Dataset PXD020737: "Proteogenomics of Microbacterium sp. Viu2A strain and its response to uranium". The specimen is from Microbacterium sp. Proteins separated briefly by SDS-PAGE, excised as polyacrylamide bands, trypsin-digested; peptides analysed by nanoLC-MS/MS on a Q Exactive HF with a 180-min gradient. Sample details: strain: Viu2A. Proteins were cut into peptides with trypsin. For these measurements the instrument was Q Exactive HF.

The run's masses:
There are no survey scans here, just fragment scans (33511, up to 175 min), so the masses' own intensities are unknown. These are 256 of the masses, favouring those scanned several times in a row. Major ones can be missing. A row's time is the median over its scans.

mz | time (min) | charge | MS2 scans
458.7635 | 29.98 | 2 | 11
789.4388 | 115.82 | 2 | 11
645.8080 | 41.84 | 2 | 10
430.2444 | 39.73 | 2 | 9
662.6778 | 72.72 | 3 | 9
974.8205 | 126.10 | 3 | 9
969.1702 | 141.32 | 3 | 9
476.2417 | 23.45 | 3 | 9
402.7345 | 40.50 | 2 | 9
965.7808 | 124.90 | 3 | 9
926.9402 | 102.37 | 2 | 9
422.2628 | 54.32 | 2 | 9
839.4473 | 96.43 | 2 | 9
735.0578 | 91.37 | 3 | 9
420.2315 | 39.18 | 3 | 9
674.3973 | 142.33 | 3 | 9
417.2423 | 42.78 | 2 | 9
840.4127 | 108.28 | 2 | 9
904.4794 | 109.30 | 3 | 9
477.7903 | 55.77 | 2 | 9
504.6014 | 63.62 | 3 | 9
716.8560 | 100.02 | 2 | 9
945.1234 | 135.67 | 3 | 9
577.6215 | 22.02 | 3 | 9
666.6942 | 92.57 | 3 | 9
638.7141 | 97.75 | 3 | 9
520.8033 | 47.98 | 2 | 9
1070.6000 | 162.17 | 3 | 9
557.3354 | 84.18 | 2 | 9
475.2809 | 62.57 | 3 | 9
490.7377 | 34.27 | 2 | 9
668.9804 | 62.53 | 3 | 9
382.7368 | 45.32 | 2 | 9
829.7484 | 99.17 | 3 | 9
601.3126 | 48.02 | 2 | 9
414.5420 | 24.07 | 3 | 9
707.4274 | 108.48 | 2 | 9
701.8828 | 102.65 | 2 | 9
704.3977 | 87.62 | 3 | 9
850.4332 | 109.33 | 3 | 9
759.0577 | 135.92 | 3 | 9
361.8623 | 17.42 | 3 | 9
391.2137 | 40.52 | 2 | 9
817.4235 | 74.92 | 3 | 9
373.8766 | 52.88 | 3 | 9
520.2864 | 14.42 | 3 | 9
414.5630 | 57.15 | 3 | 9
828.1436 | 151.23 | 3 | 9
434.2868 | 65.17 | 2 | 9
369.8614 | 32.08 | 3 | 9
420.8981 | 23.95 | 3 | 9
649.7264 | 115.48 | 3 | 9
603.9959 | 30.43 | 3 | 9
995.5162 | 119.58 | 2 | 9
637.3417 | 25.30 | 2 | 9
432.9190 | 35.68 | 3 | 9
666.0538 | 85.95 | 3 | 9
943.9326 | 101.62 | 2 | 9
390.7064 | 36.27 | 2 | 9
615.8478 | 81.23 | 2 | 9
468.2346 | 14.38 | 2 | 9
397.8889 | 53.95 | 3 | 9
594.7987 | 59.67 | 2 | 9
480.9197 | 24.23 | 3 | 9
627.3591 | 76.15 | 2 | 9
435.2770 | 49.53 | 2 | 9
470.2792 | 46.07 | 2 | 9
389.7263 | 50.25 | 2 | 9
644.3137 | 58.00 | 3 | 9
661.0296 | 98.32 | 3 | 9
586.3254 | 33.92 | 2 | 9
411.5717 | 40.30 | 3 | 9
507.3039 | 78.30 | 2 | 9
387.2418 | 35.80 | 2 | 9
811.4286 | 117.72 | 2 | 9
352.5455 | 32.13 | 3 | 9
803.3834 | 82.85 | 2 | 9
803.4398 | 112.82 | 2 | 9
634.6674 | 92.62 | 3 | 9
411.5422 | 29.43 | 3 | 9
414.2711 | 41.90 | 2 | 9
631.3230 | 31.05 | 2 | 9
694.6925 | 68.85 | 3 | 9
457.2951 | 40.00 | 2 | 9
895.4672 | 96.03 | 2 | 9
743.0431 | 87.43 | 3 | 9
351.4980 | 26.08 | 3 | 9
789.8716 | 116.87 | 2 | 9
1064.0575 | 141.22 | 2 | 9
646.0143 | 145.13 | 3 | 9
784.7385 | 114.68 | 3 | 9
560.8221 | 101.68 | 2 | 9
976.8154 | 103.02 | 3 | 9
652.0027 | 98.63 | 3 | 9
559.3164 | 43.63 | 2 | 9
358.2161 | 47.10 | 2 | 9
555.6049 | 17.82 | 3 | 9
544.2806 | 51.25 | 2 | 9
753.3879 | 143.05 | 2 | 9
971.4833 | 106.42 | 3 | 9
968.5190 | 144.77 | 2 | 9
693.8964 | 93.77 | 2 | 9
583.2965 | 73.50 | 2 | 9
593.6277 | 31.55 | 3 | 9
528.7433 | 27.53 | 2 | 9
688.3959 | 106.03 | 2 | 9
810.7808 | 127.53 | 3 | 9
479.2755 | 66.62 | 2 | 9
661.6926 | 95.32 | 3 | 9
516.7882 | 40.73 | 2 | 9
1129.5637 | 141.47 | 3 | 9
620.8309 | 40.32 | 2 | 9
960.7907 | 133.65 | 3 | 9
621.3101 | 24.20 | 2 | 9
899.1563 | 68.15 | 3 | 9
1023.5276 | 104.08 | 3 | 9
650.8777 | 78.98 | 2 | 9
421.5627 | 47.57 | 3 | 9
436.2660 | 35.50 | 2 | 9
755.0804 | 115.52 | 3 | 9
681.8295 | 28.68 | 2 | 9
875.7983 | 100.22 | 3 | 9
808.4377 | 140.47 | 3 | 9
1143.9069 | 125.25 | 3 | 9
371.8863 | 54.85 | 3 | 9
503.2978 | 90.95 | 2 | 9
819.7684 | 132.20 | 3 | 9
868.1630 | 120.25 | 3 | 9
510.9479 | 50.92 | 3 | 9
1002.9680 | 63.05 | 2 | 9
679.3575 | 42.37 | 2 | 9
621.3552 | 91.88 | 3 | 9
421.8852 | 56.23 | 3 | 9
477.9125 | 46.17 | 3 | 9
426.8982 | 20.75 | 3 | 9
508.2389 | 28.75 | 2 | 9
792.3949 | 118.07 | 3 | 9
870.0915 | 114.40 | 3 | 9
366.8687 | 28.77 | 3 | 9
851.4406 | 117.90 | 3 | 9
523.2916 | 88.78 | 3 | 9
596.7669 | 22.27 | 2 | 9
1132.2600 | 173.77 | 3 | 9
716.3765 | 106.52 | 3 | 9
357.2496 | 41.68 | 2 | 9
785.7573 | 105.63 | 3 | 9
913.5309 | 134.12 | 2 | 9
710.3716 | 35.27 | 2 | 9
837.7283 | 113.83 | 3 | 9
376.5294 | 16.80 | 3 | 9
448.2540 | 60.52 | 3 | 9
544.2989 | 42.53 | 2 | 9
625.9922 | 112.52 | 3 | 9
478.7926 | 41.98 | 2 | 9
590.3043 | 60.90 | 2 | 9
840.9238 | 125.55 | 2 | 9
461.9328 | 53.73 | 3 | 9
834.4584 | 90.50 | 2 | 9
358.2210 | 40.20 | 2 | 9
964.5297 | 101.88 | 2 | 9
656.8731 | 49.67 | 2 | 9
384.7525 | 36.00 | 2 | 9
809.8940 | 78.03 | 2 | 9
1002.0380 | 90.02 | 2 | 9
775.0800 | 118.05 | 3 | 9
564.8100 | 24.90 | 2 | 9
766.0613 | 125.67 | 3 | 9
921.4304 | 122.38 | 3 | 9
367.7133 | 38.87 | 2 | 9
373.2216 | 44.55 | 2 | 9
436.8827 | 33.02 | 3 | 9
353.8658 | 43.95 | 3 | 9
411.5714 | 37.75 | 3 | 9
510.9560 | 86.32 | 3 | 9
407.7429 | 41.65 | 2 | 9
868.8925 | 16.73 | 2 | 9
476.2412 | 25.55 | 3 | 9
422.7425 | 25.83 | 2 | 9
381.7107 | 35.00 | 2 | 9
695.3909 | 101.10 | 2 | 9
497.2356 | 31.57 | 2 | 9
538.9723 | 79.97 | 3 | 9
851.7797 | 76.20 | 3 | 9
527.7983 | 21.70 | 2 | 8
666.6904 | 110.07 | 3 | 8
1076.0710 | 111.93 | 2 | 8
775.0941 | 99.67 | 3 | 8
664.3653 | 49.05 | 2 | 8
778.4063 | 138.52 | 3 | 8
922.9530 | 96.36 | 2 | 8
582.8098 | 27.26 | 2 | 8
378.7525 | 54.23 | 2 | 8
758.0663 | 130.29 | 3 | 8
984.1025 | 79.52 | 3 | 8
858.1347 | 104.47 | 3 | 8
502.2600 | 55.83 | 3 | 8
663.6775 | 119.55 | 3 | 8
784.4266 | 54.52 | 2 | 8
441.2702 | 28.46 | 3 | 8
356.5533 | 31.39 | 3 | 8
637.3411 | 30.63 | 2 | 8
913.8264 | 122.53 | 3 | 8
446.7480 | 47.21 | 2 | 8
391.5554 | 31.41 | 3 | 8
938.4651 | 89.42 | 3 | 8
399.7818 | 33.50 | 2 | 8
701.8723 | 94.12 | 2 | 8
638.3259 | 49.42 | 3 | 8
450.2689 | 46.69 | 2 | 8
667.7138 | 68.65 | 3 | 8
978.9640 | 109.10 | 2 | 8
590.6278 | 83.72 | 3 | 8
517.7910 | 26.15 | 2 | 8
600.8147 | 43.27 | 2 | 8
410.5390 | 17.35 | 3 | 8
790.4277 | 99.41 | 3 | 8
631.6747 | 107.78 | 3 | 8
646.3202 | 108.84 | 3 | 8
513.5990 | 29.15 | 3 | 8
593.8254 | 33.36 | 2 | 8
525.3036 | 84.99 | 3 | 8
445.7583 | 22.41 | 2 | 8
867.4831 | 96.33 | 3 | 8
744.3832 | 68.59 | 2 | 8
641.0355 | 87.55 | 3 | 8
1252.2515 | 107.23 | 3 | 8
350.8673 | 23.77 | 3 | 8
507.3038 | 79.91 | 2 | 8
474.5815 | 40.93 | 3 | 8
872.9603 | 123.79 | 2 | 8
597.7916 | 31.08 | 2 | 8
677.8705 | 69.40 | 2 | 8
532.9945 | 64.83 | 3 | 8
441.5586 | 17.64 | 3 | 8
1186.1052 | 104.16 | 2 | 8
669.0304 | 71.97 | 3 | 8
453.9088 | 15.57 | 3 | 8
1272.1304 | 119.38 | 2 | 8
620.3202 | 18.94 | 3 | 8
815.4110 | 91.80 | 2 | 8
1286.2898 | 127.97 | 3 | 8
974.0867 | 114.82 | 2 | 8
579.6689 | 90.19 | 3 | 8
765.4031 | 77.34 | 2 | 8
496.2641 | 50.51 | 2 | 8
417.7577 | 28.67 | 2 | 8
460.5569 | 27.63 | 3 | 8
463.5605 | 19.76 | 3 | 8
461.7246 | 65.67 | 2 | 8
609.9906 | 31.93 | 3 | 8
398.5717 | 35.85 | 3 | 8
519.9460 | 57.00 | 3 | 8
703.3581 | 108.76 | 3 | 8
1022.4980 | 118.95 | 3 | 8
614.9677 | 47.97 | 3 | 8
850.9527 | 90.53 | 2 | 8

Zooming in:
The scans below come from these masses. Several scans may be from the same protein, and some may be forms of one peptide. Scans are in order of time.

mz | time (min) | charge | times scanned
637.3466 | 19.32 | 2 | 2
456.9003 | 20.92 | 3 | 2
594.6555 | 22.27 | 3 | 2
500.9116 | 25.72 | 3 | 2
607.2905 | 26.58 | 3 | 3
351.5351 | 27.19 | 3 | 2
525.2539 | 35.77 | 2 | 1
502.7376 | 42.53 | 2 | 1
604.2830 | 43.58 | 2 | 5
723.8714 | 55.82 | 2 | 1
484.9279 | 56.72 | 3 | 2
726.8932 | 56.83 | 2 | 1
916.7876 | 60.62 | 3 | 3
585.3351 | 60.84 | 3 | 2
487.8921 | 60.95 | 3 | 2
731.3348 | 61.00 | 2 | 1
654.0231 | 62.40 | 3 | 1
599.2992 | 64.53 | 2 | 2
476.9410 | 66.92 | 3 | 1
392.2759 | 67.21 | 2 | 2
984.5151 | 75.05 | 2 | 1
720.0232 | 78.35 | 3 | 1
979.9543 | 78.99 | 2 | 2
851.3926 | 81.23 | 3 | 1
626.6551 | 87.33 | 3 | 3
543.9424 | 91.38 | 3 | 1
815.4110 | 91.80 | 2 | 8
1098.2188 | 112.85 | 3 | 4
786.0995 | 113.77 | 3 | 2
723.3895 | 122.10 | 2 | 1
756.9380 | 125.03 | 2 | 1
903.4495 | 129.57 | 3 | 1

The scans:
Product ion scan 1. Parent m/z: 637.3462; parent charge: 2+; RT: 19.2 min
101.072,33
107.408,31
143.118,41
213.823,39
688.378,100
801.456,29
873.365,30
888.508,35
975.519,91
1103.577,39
Best hit: AVQSSLADAGAKR (highly likely, 90%)
Annotation: 101.072 Imm-Q; 143.118 a2; 688.378 y7; 801.456 y8; 975.519 y10; 1103.577 y11

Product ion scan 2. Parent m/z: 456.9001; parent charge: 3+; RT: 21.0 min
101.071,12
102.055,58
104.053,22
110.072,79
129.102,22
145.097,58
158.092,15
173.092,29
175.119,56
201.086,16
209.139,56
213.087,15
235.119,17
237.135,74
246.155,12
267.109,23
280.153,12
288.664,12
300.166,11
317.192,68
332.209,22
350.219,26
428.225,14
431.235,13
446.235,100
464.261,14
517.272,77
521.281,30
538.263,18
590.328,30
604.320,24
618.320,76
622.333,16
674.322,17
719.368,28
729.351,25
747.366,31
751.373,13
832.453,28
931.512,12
Best hit: HVINGTETAEAAR (almost certain, 99%)
Annotation: 102.055 Imm-E; 110.072 Imm-H; 158.092 y1-NH3; 175.119 y1; 201.086 int. AE; 209.139 a2; 237.135 b2; 246.155 y2; 300.166 y3-NH3; 317.192 y3; 332.209 b3-H2O; 350.219 b3; 428.225 y4-H2O; 446.235 y4; 464.261 b4; 517.272 y5; 521.281 b5; 604.320 b6-H2O; 618.320 y6; 622.333 b6; 729.351 y7-H2O; 747.366 y7; 751.373 b7
Likely interfering peptide: TAEHVIESAERK (3+, m/z 457.24): 173.092 b2; 538.263 b5; 590.328 y5; 719.368 y6; 832.453 y7

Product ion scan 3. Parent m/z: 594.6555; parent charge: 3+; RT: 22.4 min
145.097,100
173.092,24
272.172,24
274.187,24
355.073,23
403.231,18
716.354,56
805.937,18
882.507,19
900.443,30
Best hit: TAPLRSQKPSPTDEVR (highly likely, 90%)
Annotation: 145.097 a2; 173.092 b2; 274.187 y2; 403.231 y3; 716.354 y6; 882.507 b8; 900.443 y8

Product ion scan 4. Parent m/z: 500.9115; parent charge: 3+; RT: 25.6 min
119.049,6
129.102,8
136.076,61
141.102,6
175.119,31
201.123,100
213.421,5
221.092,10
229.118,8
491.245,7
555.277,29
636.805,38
Best hit: DLYGAPEASERHR (highly likely, 90%)
Annotation: 136.076 Imm-Y; 175.119 y1; 201.123 a2; 221.092 int. YG; 229.118 b2; 491.245 y8^2+; 555.277 y10^2+; 636.805 y11^2+

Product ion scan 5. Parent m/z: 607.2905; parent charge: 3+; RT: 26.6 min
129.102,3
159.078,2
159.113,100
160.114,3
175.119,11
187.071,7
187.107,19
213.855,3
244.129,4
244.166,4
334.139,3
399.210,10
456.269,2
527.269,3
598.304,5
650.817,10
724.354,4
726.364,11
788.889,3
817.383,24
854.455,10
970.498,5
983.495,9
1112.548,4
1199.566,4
Best hit: SVGEFTSEEKQAQSHR (almost certain, 99%)
Annotation: 159.078 int. GE-CO; 159.113 a2; 175.119 y1; 187.071 int. GE; 187.107 b2; 244.129 b3; 334.139 int. GEF; 399.210 y3; 527.269 y4; 598.304 y5; 650.817 y11^2+; 724.354 y12^2+; 726.364 y6; 817.383 y14^2+; 854.455 y7; 983.495 y8; 1112.548 y9; 1199.566 y10

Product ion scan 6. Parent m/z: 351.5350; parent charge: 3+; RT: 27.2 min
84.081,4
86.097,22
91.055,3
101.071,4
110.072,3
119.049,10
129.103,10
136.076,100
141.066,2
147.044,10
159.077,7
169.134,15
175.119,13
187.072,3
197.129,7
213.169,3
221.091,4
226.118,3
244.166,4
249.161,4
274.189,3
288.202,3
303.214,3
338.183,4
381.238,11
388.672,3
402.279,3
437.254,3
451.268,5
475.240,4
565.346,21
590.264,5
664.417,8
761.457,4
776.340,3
Best hit: YGAPVYVRK (almost certain, 99%)
Annotation: 84.081 Imm-K-NH3; 129.103 y1-H2O; 136.076 Imm-Y; 169.134 int. PV-CO; 197.129 int. PV; 221.091 b2; 226.118 int. GAP; 303.214 y2; 381.238 y6^2+; 402.279 y3; 565.346 y4; 664.417 y5; 761.457 y6

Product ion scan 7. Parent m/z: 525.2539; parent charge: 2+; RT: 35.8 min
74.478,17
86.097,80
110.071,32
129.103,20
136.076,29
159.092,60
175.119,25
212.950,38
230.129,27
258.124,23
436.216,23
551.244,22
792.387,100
Best hit: WAGAIDSSSR (highly likely, 90%)
Annotation: 86.097 Imm-L/I; 159.092 Imm-W; 175.119 y1; 230.129 a2; 258.124 b2; 436.216 y4; 551.244 y5; 792.387 y8

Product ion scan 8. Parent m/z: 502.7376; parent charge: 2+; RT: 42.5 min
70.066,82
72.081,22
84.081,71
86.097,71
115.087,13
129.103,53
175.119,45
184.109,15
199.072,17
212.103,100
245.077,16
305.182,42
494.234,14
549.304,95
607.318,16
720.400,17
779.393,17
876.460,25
Best hit: EDPNPFTGK (highly likely, 90%)
Annotation: 70.066 Imm-P; 84.081 Imm-K-NH3; 129.103 y1-H2O; 245.077 b2; 305.182 y3; 494.234 prec-NH3^2+; 549.304 y5

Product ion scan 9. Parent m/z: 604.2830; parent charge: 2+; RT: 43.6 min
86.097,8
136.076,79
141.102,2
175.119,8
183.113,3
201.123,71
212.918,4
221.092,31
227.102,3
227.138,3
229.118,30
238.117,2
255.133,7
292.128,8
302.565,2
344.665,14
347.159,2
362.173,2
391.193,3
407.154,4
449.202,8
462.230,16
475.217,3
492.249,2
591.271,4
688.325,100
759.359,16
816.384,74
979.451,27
Compared with scan 4, this peptide measures about 293.16 Da lighter. Shared peaks include that scan's b2 and y1. Shifted by that mass, divided by the ion's charge: that scan's y8^2+ to 344.665 (y6^2+ here).
Best hit: DLYGAPEASER (almost certain, 99%)
Annotation: 86.097 Imm-L/I; 136.076 Imm-Y; 175.119 y1; 201.123 a2; 221.092 int. YG; 227.102 int. PE; 229.118 b2; 292.128 int. YGA; 344.665 y6^2+; 391.193 y3; 449.202 b4; 462.230 y4; 591.271 y5; 688.325 y6; 759.359 y7; 816.384 y8; 979.451 y9

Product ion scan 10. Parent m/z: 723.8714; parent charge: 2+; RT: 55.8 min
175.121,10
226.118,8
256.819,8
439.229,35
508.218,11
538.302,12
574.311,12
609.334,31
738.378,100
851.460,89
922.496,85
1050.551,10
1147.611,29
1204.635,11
Best hit: AGNGPQAIEAVTYR (almost certain, 99%)
Annotation: 175.121 y1; 226.118 int. PQ; 439.229 y3; 508.218 b6-NH3; 538.302 y4; 574.311 y10^2+; 609.334 y5; 738.378 y6; 851.460 y7; 922.496 y8; 1050.551 y9; 1147.611 y10; 1204.635 y11

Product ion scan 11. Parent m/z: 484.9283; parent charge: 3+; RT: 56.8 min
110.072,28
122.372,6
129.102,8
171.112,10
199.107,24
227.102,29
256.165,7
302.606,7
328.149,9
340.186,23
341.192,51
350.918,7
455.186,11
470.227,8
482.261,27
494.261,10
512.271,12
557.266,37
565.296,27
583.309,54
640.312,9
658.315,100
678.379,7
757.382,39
Best hit: TPELAAIVTSEHGK (almost certain, 99%)
Annotation: 110.072 Imm-H; 129.102 y1-H2O; 171.112 a2; 199.107 b2; 227.102 int. PE; 256.165 int. LAA; 328.149 b3; 340.186 int. PEL; 341.192 y3; 455.186 int. TSEH; 482.261 int. PELAA; 494.261 b5-H2O; 512.271 b5; 557.266 y5; 565.296 b6-H2O; 583.309 b6; 658.315 y6; 678.379 b7-H2O; 757.382 y7

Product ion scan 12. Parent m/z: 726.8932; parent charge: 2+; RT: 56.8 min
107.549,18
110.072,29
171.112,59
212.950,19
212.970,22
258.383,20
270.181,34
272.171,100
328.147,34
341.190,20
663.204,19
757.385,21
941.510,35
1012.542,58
Same neutral mass as scan 11, in a different charge state and at about the same time. The peaks in common include that scan's b3, y3 and y7.
Best hit: TPELAAIVTSEHGK (highly likely, 90%)
Annotation: 110.072 Imm-H; 171.112 a2; 328.147 b3; 341.190 y3; 757.385 y7; 941.510 y9; 1012.542 y10

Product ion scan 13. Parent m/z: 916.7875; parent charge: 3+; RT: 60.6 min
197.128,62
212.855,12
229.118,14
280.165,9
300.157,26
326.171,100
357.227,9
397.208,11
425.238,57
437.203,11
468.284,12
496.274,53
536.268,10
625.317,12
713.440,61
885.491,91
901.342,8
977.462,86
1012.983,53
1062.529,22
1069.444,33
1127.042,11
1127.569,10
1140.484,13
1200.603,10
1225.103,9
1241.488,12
Best hit: AVEPVEVAPAPTSNADEAN[Deamidated]GDAPLTRR (highly likely, 85%) or anything else (less likely, 15%)
Annotation: 197.128 int. PV; 229.118 int. VE; 300.157 b3; 326.171 int. VEP; 357.227 y6^2+; 397.208 b4; 425.238 int. VEPV; 468.284 a5; 496.274 b5; 625.317 b6; 713.440 y6; 885.491 y8; 977.462 y19^2+; 1012.983 y20^2+; 1062.529 y21^2+; 1127.042 y22^2+; 1200.603 y11; 1225.103 y24^2+

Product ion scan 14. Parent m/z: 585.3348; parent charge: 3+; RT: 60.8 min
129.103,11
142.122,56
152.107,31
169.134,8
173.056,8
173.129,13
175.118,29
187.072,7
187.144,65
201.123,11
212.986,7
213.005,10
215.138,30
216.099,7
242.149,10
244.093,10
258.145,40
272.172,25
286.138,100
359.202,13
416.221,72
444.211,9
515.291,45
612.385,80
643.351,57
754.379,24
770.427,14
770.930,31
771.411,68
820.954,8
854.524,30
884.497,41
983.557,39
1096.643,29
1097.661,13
Best hit: LTGGESLLENKPVLQR (highly likely, 90%)
Annotation: 175.118 y1; 187.144 a2; 215.138 b2; 216.099 int. TGG; 244.093 int. GGE; 612.385 y5; 770.427 y14^2+; 771.411 b8; 820.954 y15^2+; 854.524 y7; 983.557 y8; 1096.643 y9
Likely interfering peptide: DGLLQQVGSPR (2+, m/z 585.32): 173.056 b2; 272.172 y2; 286.138 b3; 359.202 y3; 416.221 y4; 515.291 y5; 643.351 y6; 884.497 y8

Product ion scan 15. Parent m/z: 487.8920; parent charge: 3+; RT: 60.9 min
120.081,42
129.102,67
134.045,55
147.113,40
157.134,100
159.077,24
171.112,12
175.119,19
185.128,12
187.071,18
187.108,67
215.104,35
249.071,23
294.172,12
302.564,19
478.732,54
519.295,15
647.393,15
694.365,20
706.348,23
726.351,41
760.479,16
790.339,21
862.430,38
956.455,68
Best hit: HRASELFDVSADD (highly likely, 90%)
Annotation: 120.081 Imm-F; 134.045 y1; 249.071 y2; 294.172 b2; 478.732 b8^2+; 694.365 b6; 956.455 b8

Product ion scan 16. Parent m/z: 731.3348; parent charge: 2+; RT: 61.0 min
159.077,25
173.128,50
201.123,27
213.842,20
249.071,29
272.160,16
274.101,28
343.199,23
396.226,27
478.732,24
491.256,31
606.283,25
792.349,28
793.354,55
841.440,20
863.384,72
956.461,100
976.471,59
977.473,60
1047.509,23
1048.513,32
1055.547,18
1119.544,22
The same neutral mass as scan 15, in a different charge state and at about the same time. The peaks in common include that scan's b8, b8^2+ and y2.
Best hit: HRASELFDVSADD (highly likely, 90%)
Annotation: 249.071 y2; 478.732 b8^2+; 841.440 b7; 863.384 y8-H2O; 956.461 b8; 1055.547 b9
Likely interfering peptide: SLAAAALAADDASSAR (2+, m/z 730.87): 201.123 b2; 272.160 b3; 343.199 b4; 491.256 y5; 606.283 y6; 792.349 y8; 976.471 y10; 1047.509 y11

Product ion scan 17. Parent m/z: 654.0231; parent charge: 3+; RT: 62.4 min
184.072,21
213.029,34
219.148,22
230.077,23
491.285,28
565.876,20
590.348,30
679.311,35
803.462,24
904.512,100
Best hit: NDTTKHIFVTGGVVSSLGK (highly likely, 90%)
Annotation: 230.077 b2; 491.285 y5; 590.348 y6; 679.311 b6-H2O; 803.462 y9; 904.512 y10

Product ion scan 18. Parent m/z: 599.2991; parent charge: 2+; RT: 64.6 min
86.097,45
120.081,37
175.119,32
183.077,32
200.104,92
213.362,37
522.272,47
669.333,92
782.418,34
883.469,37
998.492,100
Best hit: AQDTIFPSYR (almost certain, 99%)
Annotation: 86.097 Imm-L/I; 120.081 Imm-F; 175.119 y1; 183.077 b2-NH3; 200.104 b2; 522.272 y4; 669.333 y5; 782.418 y6; 883.469 y7; 998.492 y8

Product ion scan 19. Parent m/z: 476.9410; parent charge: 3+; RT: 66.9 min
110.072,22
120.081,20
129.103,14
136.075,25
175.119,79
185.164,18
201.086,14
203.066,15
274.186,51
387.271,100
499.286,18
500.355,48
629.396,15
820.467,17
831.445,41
Best hit: GKLEAVSDEILVR (almost certain, 98%)
Annotation: 175.119 y1; 201.086 int. EA; 203.066 int. SD; 274.186 y2; 387.271 y3; 499.286 b5; 500.355 y4; 629.396 y5

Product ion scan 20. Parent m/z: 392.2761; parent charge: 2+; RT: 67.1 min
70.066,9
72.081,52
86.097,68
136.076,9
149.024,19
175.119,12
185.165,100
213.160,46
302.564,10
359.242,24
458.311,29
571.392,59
Best hit: VLLVLAR (almost certain, 99%)
Annotation: 72.081 Imm-V; 86.097 Imm-L/I; 175.119 y1; 185.165 a2; 213.160 b2; 359.242 y3; 458.311 y4; 571.392 y5

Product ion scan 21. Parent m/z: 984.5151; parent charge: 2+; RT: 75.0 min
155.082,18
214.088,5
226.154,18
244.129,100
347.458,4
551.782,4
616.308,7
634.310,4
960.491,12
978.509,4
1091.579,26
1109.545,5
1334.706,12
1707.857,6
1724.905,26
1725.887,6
Best hit: GIGSAFTPKPGQGPTNTLPGA (about even, 60%) or anything else (about even, 40%)
Annotation: 155.082 int. PG; 226.154 int. PK; 244.129 y3; 616.308 b7-H2O; 634.310 b7; 1109.545 y12; 1334.706 y14; 1707.857 b18-NH3; 1724.905 b18

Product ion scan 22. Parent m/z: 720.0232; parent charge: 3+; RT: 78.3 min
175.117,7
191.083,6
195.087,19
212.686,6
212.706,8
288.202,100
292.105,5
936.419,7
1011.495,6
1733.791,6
Best hit: HGDSTQAYSRPEELLADLR (about even, 60%) or anything else (about even, 40%)
Annotation: 175.117 y1; 195.087 b2; 288.202 y2; 292.105 b3-H2O

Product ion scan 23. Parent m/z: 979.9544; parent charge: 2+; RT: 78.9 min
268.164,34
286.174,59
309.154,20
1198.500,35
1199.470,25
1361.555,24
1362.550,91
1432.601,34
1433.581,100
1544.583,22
Best hit: LATIQAYDEETSDAFER (highly likely, 90%)
Annotation: 268.164 b3-H2O; 286.174 b3; 1198.500 y10; 1361.555 y11; 1432.601 y12

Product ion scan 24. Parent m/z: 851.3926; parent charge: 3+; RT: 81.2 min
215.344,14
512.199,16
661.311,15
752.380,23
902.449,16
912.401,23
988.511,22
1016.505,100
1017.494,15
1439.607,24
Best hit: MRFPELQNPPSDDIC[Carbamidomethyl]YATQNR (highly likely, 90%)
Annotation: 512.199 int. PPSDD; 661.311 b5; 752.380 y6; 902.449 b7; 912.401 y7; 1016.505 b8; 1439.607 y12

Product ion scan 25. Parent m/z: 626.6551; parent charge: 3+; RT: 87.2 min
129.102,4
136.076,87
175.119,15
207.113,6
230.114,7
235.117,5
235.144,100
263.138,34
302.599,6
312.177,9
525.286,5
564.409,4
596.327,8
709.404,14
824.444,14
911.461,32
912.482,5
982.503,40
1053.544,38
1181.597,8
Best hit: YVVSFTQAASDLANVHR (almost certain, 99%)
Annotation: 136.076 Imm-Y; 175.119 y1; 230.114 int. TQ; 235.144 a2; 263.138 b2; 312.177 y2; 525.286 y4; 596.327 y5; 709.404 y6; 824.444 y7; 911.461 y8; 982.503 y9; 1053.544 y10; 1181.597 y11

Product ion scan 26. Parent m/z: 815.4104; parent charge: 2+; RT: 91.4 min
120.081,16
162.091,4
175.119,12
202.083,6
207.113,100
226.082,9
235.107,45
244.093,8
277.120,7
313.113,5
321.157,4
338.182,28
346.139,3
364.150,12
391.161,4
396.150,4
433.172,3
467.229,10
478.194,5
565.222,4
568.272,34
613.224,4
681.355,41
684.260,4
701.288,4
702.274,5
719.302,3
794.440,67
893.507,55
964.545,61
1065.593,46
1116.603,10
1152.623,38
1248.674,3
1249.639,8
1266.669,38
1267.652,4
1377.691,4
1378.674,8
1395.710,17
Best hit: SFENSTAVLLTEYR (almost certain, 99%)
Annotation: 120.081 Imm-F; 175.119 y1; 202.083 int. NS; 207.113 a2; 226.082 int. EN-H2O; 235.107 b2; 244.093 int. EN; 277.120 int. FE; 321.157 y2-NH3; 338.182 y2; 346.139 b3-H2O; 364.150 b3; 391.161 int. FEN; 467.229 y3; 478.194 b4; 565.222 b5; 568.272 y4; 681.355 y5; 719.302 b7-H2O; 794.440 y6; 893.507 y7; 964.545 y8; 1065.593 y9; 1152.623 y10; 1249.639 y11-NH3; 1266.669 y11; 1377.691 y12-H2O; 1378.674 y12-NH3; 1395.710 y12

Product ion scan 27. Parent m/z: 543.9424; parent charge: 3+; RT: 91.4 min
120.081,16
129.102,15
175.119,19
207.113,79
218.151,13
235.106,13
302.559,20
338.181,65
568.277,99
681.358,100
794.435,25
Same neutral mass as scan 26, in a different charge state and at about the same time. Shared peaks include that scan's b2, y1, y2, y4, y5 and y6.
Best hit: SFENSTAVLLTEYR (highly likely, 90%)
Annotation: 120.081 Imm-F; 175.119 y1; 207.113 a2; 235.106 b2; 338.181 y2; 568.277 y4; 681.358 y5; 794.435 y6

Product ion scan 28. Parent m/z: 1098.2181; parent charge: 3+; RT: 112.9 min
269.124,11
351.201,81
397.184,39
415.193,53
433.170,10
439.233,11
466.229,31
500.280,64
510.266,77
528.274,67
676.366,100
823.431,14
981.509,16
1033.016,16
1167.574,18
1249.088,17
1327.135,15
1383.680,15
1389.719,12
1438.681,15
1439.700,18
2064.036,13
Best hit: none found

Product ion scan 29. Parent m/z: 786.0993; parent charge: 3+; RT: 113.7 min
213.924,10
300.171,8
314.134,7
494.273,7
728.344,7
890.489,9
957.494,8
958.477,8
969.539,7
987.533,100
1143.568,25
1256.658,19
Best hit: ISEGQSNKLWIIPSELTEALK (highly likely, 90%)
Annotation: 300.171 int. LW; 314.134 int. PSE; 494.273 y9^2+; 890.489 y8; 957.494 b9; 969.539 y9-H2O; 987.533 y9; 1143.568 b10; 1256.658 b11

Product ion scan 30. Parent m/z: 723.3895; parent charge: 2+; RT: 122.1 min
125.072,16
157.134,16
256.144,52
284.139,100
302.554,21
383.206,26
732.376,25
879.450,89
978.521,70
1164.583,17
Best hit: AIPWVFAWTQAR (highly likely, 90%)
Annotation: 157.134 a2; 256.144 int. PW-CO; 284.139 int. PW; 383.206 int. PWV; 732.376 y6; 879.450 y7; 978.521 y8; 1164.583 y9

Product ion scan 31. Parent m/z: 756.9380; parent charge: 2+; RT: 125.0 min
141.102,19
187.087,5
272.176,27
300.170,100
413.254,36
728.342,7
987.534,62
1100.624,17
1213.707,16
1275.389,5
Best hit: LWIIPSELTEALK (highly likely, 90%)
Annotation: 272.176 a2; 300.170 b2; 413.254 b3; 987.534 y9; 1100.624 y10; 1213.707 y11

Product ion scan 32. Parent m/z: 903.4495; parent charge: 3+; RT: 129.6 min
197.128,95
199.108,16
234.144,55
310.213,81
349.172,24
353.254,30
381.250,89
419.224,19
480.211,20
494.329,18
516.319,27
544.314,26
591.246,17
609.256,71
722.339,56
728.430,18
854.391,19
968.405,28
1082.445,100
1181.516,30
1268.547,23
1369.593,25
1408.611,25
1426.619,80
Best hit: IAPVIAYPTVAWGTSVNDMIEMDSK (almost certain, 99%)
Annotation: 197.128 int. PV; 199.108 int. PT; 234.144 y2; 310.213 int. PVI; 349.172 y3; 353.254 a4; 381.250 b4; 480.211 y4; 494.329 b5; 544.314 int. PVIAY; 591.246 y5-H2O; 609.256 y5; 722.339 y6; 728.430 b7; 968.405 y8; 1082.445 y9; 1181.516 y10; 1268.547 y11; 1369.593 y12; 1408.611 y13-H2O; 1426.619 y13

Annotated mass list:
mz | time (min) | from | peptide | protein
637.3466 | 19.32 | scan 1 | AVQSSLADAGAKR | ppc
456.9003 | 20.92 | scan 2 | HVINGTETAEAAR | methylmalonate-semialdehyde dehydrogenase (CoA acylating) (A0AAD3X3M2)
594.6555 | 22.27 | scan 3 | TAPLRSQKPSPTDEVR | ppc
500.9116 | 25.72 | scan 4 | DLYGAPEASERHR | CTP synthase (A0ACD4B9K5)
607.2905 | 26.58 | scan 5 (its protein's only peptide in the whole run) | SVGEFTSEEKQAQSHR | rdgB (rests on one peptide)
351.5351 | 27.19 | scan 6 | YGAPVYVRK | 4-hydroxy-3-methylbut-2-enyl diphosphate reductase (A0ACD4B2R6)
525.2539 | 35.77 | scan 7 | WAGAIDSSSR | FAD-dependent oxidoreductase (A0AAD3X4I5)
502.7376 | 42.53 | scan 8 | EDPNPFTGK | Rhamnan synthesis F family protein (A0ACD4B2P7)
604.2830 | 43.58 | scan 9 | DLYGAPEASER | CTP synthase (A0ACD4B9K5)
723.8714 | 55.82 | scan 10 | AGNGPQAIEAVTYR | 2-oxoisovalerate dehydrogenase subunit alpha (A0AAD3X2B7)
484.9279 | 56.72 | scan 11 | TPELAAIVTSEHGK | methylmalonate-semialdehyde dehydrogenase (CoA acylating) (A0AAD3X3M2)
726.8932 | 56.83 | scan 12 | TPELAAIVTSEHGK | methylmalonate-semialdehyde dehydrogenase (CoA acylating) (A0AAD3X3M2)
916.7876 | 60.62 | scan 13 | AVEPVEVAPAPTSNADEAN[Deamidated]GDAPLTRR | Uncharacterized protein (A0AAD4A032)
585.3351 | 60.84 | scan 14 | LTGGESLLENKPVLQR | ppc
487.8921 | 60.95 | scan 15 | HRASELFDVSADD | CTP synthase (A0ACD4B9K5)
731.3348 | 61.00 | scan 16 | HRASELFDVSADD | CTP synthase (A0ACD4B9K5)
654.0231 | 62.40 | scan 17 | NDTTKHIFVTGGVVSSLGK | CTP synthase (A0ACD4B9K5)
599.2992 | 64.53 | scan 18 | AQDTIFPSYR | 2-oxoisovalerate dehydrogenase subunit alpha (A0AAD3X2B7)
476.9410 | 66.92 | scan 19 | GKLEAVSDEILVR | Rhamnan synthesis F family protein (A0ACD4B2P7)
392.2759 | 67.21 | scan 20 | VLLVLAR | ppc
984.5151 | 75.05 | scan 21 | GIGSAFTPKPGQGPTNTLPGA (uncertain) | Paraslipin (A0A4Y4B724), if the peptide is right
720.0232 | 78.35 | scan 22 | HGDSTQAYSRPEELLADLR (uncertain) | ppc, if the peptide is right
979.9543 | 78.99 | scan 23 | LATIQAYDEETSDAFER | ppc
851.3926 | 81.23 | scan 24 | MRFPELQNPPSDDIC[Carbamidomethyl]YATQNR | 4-hydroxy-3-methylbut-2-enyl diphosphate reductase (A0ACD4B2R6)
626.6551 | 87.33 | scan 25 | YVVSFTQAASDLANVHR | ppc
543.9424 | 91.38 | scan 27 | SFENSTAVLLTEYR | rplJ
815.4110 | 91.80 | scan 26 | SFENSTAVLLTEYR | rplJ
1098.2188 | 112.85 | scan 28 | unknown | -
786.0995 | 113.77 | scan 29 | ISEGQSNKLWIIPSELTEALK | Paraslipin (A0A4Y4B724)
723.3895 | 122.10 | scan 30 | AIPWVFAWTQAR | ppc
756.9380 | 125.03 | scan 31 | LWIIPSELTEALK | Paraslipin (A0A4Y4B724)
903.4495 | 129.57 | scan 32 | IAPVIAYPTVAWGTSVNDMIEMDSK | Iron-siderophore ABC transporter substrate-binding protein (A0AAD3X0G7)

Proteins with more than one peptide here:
- Scans 1, 3, 14, 20, 23, 25 and 30: 7 peptides of Phosphoenolpyruvate carboxylase (ppc, A0A4Y4BB56, Microbacterium maritypicum). These scans cover residues 64-80, 217-232, 363-369, 395-407, 481-497, 732-743 and 824-839 of its 897 residues. Scan 22 may belong here too.
- Scans 2, 11 and 12: 2 peptides of methylmalonate-semialdehyde dehydrogenase (CoA acylating) (F6W70_04280, A0AAD3X3M2, Microbacterium maritypicum). These scans cover residues 6-18 and 79-92 of its 494 residues.
- Scans 4, 9, 15, 16 and 17: 4 peptides of CTP synthase (NMQ05_06785, A0ACD4B9K5, Microbacterium maritypicum). These scans cover residues 10-28, 466-478 and 552-564 of its 564 residues.
- Scans 6 and 24: 2 peptides of 4-hydroxy-3-methylbut-2-enyl diphosphate reductase (NMQ05_12080, A0ACD4B2R6, Microbacterium maritypicum). These scans cover residues 60-68 and 211-231 of its 359 residues.
- Scans 8 and 19: 2 peptides of Rhamnan synthesis F family protein (NMQ05_11490, A0ACD4B2P7, Microbacterium maritypicum). These scans cover residues 62-74 and 138-146 of its 647 residues.
- Scans 10 and 18: 2 peptides of 2-oxoisovalerate dehydrogenase subunit alpha (F6W70_00380, A0AAD3X2B7, Microbacterium maritypicum). These scans cover residues 87-96 and 257-270 of its 375 residues.
- Scans 29 and 31: 2 peptides of Paraslipin (F6W70_08185, A0A4Y4B724, Microbacterium maritypicum). These scans cover residues 268-288 of its 309 residues. Scan 21 may belong here too.